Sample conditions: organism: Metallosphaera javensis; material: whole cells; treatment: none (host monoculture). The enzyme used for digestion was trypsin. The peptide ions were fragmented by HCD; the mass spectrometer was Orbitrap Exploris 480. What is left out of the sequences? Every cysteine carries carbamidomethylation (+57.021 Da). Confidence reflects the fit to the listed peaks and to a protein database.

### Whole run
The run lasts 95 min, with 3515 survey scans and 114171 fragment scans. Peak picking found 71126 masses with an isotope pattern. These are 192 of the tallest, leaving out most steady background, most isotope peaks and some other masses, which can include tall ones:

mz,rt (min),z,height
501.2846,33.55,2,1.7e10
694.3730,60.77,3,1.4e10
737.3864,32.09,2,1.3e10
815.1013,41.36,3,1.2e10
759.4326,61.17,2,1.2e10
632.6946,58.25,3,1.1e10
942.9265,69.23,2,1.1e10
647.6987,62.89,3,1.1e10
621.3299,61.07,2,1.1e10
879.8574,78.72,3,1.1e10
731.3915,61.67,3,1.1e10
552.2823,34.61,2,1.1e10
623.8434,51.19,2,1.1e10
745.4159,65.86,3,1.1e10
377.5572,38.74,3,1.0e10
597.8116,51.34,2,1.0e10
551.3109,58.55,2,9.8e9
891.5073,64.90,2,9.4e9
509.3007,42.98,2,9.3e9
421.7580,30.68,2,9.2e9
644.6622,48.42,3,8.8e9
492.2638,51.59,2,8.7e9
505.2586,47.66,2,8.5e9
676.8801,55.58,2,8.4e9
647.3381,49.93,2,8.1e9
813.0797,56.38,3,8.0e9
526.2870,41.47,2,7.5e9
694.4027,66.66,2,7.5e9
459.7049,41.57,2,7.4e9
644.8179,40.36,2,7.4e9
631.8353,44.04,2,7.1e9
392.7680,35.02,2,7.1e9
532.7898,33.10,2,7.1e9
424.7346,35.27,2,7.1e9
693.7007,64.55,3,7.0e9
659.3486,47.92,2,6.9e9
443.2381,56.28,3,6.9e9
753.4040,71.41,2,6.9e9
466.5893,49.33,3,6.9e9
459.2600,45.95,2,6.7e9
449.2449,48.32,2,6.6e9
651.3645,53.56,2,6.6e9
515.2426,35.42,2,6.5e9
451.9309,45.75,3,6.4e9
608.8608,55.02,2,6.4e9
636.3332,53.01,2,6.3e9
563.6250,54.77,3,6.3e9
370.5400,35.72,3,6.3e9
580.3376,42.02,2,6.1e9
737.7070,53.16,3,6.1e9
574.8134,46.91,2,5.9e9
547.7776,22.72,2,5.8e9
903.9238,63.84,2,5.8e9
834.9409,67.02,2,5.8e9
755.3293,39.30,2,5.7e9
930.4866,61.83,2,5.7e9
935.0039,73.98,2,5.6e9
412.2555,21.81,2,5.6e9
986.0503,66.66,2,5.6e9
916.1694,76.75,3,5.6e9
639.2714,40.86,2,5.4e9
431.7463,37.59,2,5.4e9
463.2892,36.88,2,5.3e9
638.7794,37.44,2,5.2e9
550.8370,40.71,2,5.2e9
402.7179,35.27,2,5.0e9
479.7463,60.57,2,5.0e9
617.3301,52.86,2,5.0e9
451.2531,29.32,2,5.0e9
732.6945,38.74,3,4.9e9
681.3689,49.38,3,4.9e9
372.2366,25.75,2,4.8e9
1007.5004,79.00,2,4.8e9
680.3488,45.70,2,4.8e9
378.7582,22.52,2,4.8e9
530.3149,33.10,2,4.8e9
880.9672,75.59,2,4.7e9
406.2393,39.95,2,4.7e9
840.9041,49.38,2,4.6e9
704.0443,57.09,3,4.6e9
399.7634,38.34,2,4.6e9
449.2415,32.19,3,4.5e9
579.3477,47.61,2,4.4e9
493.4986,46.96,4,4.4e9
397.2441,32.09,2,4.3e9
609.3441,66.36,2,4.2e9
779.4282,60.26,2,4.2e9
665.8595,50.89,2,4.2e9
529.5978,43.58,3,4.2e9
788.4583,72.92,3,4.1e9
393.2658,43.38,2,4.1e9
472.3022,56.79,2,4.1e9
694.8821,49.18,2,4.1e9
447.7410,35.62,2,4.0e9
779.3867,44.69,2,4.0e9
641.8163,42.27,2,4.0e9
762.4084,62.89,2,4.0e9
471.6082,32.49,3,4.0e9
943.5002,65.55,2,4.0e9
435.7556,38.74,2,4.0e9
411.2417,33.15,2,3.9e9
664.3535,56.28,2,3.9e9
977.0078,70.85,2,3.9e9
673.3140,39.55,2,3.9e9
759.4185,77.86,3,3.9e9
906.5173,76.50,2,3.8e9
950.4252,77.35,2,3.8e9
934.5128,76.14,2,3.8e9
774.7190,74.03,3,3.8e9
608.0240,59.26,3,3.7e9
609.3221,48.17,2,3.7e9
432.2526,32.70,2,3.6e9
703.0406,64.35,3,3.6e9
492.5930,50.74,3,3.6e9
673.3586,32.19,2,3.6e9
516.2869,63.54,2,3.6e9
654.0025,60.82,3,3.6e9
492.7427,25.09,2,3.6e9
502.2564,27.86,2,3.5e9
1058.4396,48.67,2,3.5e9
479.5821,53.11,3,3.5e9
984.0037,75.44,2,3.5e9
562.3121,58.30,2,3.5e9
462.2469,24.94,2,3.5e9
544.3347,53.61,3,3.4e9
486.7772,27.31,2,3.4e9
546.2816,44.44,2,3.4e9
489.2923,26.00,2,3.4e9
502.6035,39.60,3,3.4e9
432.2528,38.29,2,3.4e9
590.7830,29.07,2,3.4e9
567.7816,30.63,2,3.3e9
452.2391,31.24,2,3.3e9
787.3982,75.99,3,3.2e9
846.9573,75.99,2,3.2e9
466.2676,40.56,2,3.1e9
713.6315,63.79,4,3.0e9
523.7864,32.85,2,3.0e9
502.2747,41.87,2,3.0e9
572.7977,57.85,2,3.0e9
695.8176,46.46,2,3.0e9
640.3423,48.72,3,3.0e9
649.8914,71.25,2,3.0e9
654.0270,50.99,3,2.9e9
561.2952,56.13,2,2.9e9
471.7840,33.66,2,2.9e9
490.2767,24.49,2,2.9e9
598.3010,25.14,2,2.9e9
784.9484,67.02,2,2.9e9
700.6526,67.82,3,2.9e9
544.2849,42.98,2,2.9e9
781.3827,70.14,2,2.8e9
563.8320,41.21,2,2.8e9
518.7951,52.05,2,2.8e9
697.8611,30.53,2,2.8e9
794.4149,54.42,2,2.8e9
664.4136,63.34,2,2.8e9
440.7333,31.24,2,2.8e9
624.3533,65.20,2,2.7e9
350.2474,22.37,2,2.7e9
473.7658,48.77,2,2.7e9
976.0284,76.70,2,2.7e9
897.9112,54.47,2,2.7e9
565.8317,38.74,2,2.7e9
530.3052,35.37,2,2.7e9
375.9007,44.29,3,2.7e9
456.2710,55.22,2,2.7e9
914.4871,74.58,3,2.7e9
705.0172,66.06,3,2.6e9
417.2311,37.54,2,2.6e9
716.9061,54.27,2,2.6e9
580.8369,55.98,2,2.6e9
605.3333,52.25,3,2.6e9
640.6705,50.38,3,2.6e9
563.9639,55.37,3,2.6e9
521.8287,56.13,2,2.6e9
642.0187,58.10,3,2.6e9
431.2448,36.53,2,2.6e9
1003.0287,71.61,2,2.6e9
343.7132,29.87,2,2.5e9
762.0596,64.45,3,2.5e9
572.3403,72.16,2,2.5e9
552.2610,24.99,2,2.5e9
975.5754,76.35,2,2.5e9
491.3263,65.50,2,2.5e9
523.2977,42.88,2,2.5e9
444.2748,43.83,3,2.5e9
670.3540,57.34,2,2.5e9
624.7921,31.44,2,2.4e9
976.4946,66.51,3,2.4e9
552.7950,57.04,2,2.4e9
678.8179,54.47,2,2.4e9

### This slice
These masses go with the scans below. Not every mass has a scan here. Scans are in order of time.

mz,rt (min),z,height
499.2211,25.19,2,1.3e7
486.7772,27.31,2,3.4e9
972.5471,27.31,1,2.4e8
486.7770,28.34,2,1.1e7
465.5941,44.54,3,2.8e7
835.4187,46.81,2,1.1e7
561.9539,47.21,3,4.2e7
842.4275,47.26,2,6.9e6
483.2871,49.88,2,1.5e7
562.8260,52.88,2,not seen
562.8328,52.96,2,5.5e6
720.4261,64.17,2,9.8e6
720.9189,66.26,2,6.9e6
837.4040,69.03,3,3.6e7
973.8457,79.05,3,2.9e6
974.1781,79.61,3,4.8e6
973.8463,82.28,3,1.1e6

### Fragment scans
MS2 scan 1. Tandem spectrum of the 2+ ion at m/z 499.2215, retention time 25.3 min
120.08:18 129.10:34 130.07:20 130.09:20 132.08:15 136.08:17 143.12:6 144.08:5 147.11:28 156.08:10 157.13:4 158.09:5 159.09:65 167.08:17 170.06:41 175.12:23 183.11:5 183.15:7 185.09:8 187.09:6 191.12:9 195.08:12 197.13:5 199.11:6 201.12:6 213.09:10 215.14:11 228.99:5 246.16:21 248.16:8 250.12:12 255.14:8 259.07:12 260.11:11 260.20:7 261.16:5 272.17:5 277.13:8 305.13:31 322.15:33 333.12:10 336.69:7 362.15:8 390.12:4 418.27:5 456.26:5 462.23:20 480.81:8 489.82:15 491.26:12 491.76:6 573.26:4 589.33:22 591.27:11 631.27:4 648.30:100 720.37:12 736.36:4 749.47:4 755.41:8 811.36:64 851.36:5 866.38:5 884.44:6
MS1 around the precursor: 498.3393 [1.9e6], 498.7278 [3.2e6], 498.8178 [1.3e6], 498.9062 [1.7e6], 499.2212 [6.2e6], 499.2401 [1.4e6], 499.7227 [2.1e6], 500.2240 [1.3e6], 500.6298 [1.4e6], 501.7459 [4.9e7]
Match: WYGESEAR
Match confidence: 0.99
Assignments: 136.08: immonium Y, 158.09: y1-NH3, 159.09: immonium W, 175.12: y1, 246.16: y2, 322.15: a2, 462.23: y4, 573.26: y5-H2O, 591.27: y5, 631.27: y6-NH3, 648.30: y6, 811.36: y7

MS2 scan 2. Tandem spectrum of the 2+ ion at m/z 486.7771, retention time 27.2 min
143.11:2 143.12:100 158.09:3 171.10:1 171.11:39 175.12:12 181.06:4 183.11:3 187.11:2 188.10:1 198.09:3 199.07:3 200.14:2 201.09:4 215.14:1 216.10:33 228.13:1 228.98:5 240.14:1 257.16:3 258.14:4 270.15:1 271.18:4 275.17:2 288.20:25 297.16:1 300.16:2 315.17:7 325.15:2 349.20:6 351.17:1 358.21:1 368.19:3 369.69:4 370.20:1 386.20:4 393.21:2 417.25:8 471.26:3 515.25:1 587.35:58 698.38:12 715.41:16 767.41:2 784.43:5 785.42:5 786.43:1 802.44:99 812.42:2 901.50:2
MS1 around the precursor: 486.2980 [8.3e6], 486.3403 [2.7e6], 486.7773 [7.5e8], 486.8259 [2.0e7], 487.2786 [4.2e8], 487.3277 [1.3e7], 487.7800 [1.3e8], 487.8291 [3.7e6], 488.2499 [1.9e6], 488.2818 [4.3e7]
Match: AVSQVAELR
Match confidence: 0.99
Assignments: 143.12: a2, 158.09: y1-NH3, 171.11: b2, 175.12: y1, 187.11: internal-VS, 188.10: internal-SQ-CO, 198.09: internal-SQ-H2O, 200.14: internal-QV-CO, 201.09: internal-AE, 216.10: internal-SQ, 228.13: internal-QV, 240.14: b3-H2O, 258.14: b3, 271.18: y2-NH3, 288.20: y2, 297.16: internal-VSQ-H2O, 300.16: internal-VAE, 315.17: internal-VSQ, 349.20: y6-H2O 2+, 358.21: y6 2+, 368.19: b4-H2O, 386.20: b4, 393.21: y7-NH3 2+, 417.25: y3, 471.26: y4-NH3, 587.35: y5, 698.38: y6-NH3, 715.41: y6, 784.43: y7-H2O, 785.42: y7-NH3, 802.44: y7, 901.50: y8

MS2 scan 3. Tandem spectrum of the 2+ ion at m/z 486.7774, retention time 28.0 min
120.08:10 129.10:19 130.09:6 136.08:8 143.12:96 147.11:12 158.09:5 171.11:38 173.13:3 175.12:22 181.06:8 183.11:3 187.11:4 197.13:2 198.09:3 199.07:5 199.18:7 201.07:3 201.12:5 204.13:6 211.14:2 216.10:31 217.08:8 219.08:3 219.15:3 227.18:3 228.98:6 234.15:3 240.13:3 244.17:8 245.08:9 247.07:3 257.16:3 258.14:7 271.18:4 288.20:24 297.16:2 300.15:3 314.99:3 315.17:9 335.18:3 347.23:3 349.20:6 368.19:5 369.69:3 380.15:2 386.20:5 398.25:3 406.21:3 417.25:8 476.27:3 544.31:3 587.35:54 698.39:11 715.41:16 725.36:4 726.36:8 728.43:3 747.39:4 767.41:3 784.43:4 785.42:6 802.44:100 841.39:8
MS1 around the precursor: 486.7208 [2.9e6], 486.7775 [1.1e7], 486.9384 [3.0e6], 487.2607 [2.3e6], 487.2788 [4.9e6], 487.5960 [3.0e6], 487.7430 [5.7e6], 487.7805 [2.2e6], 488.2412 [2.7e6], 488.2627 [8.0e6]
Same precursor as scan 2. Shared peaks include that scan's b3, b4, y1, y2, y3, y5, y6 and y7.
Match: AVSQVAELR
Match confidence: 0.99
Assignments: 143.12: a2, 158.09: y1-NH3, 171.11: b2, 175.12: y1, 187.11: internal-VS, 198.09: internal-SQ-H2O, 216.10: internal-SQ, 240.13: b3-H2O, 258.14: b3, 271.18: y2-NH3, 288.20: y2, 297.16: internal-VSQ-H2O, 300.15: internal-VAE, 315.17: internal-VSQ, 349.20: y6-H2O 2+, 368.19: b4-H2O, 386.20: b4, 417.25: y3, 587.35: y5, 698.39: y6-NH3, 715.41: y6, 784.43: y7-H2O, 785.42: y7-NH3, 802.44: y7

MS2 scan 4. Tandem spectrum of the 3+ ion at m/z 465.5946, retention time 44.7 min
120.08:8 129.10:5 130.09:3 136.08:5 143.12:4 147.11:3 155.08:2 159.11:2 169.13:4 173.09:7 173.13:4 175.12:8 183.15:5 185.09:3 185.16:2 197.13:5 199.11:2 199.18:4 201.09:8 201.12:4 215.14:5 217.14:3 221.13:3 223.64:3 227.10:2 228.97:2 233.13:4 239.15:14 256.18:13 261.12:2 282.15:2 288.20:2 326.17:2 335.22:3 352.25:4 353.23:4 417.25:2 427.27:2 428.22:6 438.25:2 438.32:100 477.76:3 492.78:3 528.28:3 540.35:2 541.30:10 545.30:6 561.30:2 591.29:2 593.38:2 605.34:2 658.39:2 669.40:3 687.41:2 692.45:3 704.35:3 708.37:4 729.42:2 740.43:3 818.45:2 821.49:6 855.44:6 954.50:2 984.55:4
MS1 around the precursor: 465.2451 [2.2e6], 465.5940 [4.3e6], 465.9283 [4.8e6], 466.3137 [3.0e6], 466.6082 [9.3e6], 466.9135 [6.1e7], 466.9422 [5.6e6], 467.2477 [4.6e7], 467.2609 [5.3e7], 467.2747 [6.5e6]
Match: AEIPYEVYLK[Methyl]R
Match confidence: 0.85
Assignments: 136.08: immonium Y, 173.09: a2, 175.12: y1, 201.09: b2, 492.78: y7 2+, 541.30: y8 2+, 593.38: y4, 692.45: y5, 821.49: y6, 984.55: y7

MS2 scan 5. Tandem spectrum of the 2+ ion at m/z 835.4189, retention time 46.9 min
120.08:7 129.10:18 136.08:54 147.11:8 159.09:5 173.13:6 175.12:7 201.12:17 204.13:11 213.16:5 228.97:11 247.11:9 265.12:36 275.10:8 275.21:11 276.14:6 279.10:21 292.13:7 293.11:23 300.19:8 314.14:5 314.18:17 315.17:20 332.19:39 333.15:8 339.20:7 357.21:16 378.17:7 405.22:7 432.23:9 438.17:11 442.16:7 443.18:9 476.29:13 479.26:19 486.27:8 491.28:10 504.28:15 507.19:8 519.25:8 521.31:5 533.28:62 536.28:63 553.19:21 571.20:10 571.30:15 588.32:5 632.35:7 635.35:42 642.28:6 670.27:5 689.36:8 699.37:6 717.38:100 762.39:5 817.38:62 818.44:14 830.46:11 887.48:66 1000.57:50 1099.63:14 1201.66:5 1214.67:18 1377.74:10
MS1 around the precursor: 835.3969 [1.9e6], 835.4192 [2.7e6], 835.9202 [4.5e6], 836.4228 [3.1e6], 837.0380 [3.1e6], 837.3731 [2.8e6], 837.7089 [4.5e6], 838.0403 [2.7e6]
Match: no confident match

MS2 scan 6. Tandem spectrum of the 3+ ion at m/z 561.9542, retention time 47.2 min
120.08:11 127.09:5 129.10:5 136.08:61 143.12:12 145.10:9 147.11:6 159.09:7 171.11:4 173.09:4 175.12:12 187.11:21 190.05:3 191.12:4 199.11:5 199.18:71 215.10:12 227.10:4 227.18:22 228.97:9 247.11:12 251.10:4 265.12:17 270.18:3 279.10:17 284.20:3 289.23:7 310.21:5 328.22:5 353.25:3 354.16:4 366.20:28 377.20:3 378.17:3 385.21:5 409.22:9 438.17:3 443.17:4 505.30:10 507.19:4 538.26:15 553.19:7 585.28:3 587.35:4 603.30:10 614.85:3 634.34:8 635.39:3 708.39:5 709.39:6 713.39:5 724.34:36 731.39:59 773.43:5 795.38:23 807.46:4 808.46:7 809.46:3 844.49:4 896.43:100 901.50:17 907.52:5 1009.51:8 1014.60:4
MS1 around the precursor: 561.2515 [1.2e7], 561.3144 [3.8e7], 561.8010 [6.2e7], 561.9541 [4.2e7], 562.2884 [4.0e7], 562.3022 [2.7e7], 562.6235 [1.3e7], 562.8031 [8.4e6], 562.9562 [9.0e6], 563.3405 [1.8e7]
Match: unassigned

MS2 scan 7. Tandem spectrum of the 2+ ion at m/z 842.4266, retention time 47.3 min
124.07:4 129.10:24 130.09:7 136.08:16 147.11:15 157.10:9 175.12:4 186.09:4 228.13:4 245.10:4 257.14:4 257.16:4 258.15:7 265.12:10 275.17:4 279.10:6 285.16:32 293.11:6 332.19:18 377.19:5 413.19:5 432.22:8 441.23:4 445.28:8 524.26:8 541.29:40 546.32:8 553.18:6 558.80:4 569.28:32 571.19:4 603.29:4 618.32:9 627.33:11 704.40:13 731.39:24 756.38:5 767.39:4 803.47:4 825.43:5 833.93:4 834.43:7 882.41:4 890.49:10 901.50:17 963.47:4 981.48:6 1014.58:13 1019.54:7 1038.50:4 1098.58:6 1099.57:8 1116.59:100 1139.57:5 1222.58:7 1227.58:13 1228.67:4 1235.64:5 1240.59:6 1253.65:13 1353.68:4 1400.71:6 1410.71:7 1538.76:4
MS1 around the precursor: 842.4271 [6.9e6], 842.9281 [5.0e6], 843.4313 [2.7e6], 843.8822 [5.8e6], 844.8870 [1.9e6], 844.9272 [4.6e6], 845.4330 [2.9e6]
Match: no peptide assigned

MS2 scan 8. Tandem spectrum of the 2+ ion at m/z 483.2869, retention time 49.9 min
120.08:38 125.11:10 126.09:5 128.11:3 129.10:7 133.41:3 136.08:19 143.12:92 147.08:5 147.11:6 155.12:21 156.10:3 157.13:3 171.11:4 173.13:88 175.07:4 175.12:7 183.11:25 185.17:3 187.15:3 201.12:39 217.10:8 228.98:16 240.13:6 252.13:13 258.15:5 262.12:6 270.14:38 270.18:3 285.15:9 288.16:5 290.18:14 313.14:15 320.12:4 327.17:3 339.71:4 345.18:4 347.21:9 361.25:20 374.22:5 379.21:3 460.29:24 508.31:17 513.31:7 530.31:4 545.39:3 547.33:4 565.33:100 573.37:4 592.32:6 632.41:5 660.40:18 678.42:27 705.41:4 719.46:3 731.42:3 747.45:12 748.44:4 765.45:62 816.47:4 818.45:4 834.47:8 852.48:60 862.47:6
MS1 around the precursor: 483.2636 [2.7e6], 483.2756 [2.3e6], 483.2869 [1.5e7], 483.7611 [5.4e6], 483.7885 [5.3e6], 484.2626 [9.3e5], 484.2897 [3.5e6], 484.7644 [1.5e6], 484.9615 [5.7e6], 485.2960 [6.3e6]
Match: LSSLGFK[Methyl]LS
Match confidence: 0.85
Assignments: 120.08: immonium F, 143.12: internal-LG-CO, 147.08: internal-SS-CO, 171.11: internal-LG, 173.13: a2, 175.07: internal-SS, 183.11: b2-H2O, 201.12: b2, 240.13: internal-SLG-H2O, 258.15: internal-SLG, 270.14: b3-H2O, 288.16: b3, 290.18: internal-FK[Methyl], 339.71: y6 2+, 345.18: internal-SSLG, 347.21: internal-GFK[Methyl], 361.25: y3, 374.22: b7 2+, 460.29: internal-LGFK[Methyl], 508.31: y4, 547.33: y5-H2O, 565.33: y5, 660.40: y6-H2O, 678.42: y6, 747.45: b7, 765.45: y7, 834.47: y8-H2O, 852.48: y8

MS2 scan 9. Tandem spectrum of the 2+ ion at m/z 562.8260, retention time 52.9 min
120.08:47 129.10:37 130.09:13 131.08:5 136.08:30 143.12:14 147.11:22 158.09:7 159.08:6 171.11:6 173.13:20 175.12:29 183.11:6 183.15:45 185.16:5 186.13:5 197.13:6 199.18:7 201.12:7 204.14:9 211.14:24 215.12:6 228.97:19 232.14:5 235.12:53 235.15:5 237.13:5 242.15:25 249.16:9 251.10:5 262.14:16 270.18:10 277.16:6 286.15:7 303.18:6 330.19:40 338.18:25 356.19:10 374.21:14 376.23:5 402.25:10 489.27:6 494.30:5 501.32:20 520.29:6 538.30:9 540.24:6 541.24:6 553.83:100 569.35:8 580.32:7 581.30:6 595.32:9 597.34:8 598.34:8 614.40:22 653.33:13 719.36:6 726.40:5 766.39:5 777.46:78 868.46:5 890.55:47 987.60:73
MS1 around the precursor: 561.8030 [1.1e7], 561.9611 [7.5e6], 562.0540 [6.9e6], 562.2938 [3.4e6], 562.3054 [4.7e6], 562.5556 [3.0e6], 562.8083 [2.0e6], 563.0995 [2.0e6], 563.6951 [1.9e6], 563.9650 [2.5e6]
Match: HPIYIVVAGR
Match confidence: 0.90
Assignments: 136.08: immonium Y, 143.12: internal-VA-CO, 158.09: y1-NH3, 171.11: internal-VA, 175.12: y1, 183.15: internal-PI-CO, 211.14: internal-PI, 215.12: y2-NH3, 232.14: y2, 235.12: b2, 249.16: internal-IY-CO, 270.18: internal-VVA, 277.16: internal-IY, 286.15: y3-NH3, 303.18: y3, 330.19: b3-H2O, 374.21: internal-PIY, 376.23: internal-YIV, 402.25: y4, 494.30: y9 2+, 501.32: y5, 553.83: prec-H2O 2+, 614.40: y6, 777.46: y7, 890.55: y8, 987.60: y9

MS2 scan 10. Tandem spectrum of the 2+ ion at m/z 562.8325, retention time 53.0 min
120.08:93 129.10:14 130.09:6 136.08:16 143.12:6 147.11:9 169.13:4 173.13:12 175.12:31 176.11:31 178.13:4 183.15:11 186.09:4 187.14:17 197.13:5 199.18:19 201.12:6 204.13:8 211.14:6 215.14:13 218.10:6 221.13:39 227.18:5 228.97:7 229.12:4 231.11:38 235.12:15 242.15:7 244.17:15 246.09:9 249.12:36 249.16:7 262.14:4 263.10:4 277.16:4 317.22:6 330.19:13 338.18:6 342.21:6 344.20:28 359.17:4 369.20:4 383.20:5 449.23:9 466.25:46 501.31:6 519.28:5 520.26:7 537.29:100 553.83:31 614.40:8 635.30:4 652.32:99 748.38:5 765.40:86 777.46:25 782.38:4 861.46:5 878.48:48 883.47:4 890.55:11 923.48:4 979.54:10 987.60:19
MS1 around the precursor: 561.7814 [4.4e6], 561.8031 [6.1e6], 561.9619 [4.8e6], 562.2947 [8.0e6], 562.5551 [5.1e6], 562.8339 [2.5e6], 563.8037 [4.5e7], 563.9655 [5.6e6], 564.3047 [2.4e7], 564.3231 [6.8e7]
The same precursor as scan 9 and at about the same time. The peaks in common include that scan's b2, y1, y5, y6, y7, y8 and y9.
Match: HPIYIVVAGR
Match confidence: 0.90
Assignments: 136.08: immonium Y, 175.12: y1, 235.12: b2, 330.19: b3-H2O, 501.31: y5, 553.83: prec-H2O 2+, 614.40: y6, 777.46: y7, 890.55: y8, 987.60: y9

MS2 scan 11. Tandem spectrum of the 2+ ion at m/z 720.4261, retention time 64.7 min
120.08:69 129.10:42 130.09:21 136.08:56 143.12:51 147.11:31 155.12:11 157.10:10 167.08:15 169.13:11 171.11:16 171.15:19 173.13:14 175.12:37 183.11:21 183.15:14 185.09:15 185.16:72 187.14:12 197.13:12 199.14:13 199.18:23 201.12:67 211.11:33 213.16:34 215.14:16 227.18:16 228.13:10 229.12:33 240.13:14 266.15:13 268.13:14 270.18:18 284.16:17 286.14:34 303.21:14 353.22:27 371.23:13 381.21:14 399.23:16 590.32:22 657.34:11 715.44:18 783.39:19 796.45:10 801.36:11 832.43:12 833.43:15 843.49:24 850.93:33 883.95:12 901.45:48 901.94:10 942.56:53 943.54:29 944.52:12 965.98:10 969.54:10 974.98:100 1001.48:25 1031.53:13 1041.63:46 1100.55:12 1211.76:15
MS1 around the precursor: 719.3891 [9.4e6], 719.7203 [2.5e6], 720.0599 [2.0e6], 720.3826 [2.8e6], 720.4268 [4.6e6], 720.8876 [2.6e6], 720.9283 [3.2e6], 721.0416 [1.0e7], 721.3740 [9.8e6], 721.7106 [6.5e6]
Match: EVGIVVQADLIGVK
Match confidence: 0.99
Assignments: 129.10: y1-H2O, 130.09: y1-NH3, 147.11: y1, 201.12: a2, 211.11: b2-H2O, 229.12: b2, 268.13: b3-H2O, 270.18: internal-VGI, 286.14: b3, 303.21: y3, 371.23: a4, 381.21: b4-H2O, 399.23: b4, 715.44: y7, 843.49: y8, 942.56: y9, 1041.63: y10

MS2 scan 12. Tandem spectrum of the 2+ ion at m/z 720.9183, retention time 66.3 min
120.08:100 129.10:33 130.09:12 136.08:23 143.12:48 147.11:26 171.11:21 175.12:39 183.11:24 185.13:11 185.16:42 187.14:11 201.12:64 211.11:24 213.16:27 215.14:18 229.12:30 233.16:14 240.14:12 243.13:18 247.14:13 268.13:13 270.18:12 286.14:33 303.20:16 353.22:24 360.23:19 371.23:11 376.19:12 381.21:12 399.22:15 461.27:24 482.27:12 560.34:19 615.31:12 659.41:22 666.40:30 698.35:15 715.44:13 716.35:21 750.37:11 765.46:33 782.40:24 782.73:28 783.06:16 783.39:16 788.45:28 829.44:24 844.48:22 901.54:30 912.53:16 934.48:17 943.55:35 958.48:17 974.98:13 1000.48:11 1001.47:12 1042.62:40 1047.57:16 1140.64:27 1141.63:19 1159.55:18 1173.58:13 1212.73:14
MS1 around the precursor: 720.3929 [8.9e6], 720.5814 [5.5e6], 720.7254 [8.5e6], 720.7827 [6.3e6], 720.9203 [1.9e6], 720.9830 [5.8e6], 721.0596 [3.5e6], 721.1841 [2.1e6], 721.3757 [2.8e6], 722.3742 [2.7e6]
Compared with scan 11, the neutral mass is about 0.98 Da heavier. Shared peaks include that scan's b2, b3, b4, y1, y3 and y7. Moved by the same mass: scan 11's y8 to 844.48, y9 to 943.55, y10 to 1042.62.
Match: EVGIVVQ[Deamidated]ADLIGVK
Match confidence: 0.99
Assignments: 129.10: y1-H2O, 130.09: y1-NH3, 147.11: y1, 201.12: a2, 211.11: b2-H2O, 229.12: b2, 268.13: b3-H2O, 270.18: internal-VGI, 286.14: b3, 303.20: y3, 371.23: a4, 381.21: b4-H2O, 399.22: b4, 715.44: y7, 844.48: y8, 943.55: y9, 1042.62: y10, 1212.73: y12

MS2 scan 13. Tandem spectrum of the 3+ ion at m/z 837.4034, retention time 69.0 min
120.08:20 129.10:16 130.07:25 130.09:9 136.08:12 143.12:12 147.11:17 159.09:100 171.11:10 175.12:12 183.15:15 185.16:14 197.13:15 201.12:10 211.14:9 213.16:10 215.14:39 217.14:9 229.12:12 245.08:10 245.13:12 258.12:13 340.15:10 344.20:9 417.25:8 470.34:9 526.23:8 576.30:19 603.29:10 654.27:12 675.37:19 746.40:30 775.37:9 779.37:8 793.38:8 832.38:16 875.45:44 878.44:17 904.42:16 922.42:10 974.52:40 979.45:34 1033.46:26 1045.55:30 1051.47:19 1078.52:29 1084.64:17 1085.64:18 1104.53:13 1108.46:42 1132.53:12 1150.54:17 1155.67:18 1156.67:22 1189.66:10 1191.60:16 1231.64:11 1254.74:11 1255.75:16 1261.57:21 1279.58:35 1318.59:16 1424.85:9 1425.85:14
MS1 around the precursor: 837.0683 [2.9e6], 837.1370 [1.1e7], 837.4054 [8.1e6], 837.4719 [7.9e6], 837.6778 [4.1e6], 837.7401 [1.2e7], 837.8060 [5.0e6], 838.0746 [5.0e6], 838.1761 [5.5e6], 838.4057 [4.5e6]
Match: EPAIHSSAEEVEWAVEAVNESVK
Match confidence: 0.99
Assignments: 129.10: y1-H2O, 130.09: y1-NH3, 143.12: internal-AV-CO, 147.11: y1, 159.09: immonium W, 171.11: internal-AV, 201.12: internal-EV-CO, 229.12: internal-EV, 526.23: b10 2+, 576.30: y5, 675.37: y6, 746.40: y7, 775.37: b8-H2O, 793.38: b8, 875.45: y8, 904.42: b9-H2O, 922.42: b9, 974.52: y9, 1033.46: b10-H2O, 1045.55: y10, 1051.47: b10, 1132.53: b11-H2O, 1150.54: b11, 1231.64: y11, 1261.57: b12-H2O, 1279.58: b12

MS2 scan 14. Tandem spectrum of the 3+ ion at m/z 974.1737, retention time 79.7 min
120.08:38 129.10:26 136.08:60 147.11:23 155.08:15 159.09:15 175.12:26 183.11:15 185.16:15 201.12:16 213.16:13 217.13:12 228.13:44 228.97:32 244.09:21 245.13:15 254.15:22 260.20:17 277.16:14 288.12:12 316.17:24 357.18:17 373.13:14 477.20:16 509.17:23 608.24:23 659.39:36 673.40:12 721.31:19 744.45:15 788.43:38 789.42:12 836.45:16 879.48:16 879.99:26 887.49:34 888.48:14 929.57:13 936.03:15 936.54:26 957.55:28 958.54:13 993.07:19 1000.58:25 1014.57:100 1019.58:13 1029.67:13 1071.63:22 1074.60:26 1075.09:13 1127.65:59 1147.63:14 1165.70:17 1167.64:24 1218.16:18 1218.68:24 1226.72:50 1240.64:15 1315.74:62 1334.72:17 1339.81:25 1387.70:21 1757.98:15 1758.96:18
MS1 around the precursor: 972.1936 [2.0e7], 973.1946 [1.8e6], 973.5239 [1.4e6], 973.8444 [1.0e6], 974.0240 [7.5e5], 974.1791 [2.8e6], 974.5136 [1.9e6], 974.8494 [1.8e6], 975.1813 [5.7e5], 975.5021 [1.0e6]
Match: unidentified

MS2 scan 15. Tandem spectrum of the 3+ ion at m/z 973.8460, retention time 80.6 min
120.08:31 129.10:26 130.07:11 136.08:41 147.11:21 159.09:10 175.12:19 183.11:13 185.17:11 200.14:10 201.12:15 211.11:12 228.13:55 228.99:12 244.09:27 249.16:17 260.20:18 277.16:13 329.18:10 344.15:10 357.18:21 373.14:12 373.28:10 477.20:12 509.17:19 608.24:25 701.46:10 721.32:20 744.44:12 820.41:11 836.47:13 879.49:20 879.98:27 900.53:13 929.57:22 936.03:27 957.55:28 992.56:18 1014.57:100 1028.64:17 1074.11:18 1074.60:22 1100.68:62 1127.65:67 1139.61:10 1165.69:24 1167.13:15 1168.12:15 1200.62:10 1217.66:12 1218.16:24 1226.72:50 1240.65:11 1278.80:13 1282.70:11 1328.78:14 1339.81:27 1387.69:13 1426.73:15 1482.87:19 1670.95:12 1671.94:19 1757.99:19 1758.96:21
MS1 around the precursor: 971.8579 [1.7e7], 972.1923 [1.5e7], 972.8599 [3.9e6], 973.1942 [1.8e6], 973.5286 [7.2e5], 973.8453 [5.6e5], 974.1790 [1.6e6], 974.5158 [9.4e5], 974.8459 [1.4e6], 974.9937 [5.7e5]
Match: INEETGEYLLSGMGFLHVEVSLQLLK
Match confidence: 0.99
Assignments: 120.08: immonium F, 129.10: y1-H2O, 136.08: immonium Y, 147.11: y1, 200.14: a2, 211.11: b2-NH3, 228.13: b2, 260.20: y2, 329.18: a3, 357.18: b3, 373.14: internal-NEE, 373.28: y3, 701.46: y6, 879.49: y16 2+, 929.57: y8, 936.03: y17 2+, 992.56: y18 2+, 1028.64: y9, 1074.11: y19 2+, 1165.69: y10, 1167.13: y21 2+, 1217.66: y22 2+, 1218.16: y22 2+ isotope, 1278.80: y11, 1482.87: y13, 1670.95: y15, 1671.94: y15 isotope, 1757.99: y16

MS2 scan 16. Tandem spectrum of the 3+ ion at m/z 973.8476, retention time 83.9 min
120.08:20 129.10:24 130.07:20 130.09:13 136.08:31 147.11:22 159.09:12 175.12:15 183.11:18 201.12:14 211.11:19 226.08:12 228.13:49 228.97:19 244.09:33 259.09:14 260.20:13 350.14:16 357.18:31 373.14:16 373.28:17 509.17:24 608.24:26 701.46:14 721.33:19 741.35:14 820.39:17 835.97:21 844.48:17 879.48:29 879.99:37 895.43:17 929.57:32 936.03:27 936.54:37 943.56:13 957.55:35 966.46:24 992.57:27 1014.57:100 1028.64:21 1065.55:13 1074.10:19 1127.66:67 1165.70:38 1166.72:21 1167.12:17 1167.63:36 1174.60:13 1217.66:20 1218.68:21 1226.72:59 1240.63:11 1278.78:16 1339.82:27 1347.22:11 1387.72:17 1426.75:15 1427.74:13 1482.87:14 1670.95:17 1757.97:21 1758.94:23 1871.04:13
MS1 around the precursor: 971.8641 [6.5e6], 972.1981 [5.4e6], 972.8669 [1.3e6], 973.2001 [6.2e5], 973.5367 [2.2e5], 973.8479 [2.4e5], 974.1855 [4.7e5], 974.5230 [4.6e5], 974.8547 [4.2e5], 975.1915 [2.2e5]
The same precursor as scan 15, but 3 min later. The peaks in common include that scan's y15, y16, y16 2+, y17 2+, y18 2+, y19 2+, y21 2+ and y22 2+.
Match: INEETGEYLLSGMGFLHVEVSLQLLK
Match confidence: 0.99
Assignments: 120.08: immonium F, 129.10: y1-H2O, 130.09: y1-NH3, 136.08: immonium Y, 147.11: y1, 211.11: b2-NH3, 228.13: b2, 260.20: y2, 350.14: internal-GEY, 357.18: b3, 373.14: internal-NEE, 373.28: y3, 701.46: y6, 835.97: y15 2+, 879.48: y16 2+, 879.99: y16 2+ isotope, 929.57: y8, 936.03: y17 2+, 992.57: y18 2+, 1028.64: y9, 1074.10: y19 2+, 1165.70: y10, 1167.12: y21 2+, 1167.63: y21 2+ isotope, 1217.66: y22 2+, 1278.78: y11, 1482.87: y13, 1670.95: y15, 1757.97: y16, 1871.04: y17

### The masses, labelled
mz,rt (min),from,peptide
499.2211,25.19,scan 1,WYGESEAR
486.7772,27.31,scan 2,AVSQVAELR
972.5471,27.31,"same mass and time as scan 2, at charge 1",AVSQVAELR
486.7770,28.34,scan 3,AVSQVAELR
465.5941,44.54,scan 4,AEIPYEVYLK[Methyl]R
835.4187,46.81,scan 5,unlabelled
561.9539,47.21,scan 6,unlabelled
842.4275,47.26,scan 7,unlabelled
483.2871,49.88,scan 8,LSSLGFK[Methyl]LS
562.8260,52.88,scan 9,HPIYIVVAGR
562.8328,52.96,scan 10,HPIYIVVAGR
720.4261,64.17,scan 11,EVGIVVQADLIGVK
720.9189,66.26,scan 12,EVGIVVQ[Deamidated]ADLIGVK
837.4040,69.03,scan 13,EPAIHSSAEEVEWAVEAVNESVK
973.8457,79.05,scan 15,INEETGEYLLSGMGFLHVEVSLQLLK
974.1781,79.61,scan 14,unlabelled
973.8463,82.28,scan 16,INEETGEYLLSGMGFLHVEVSLQLLK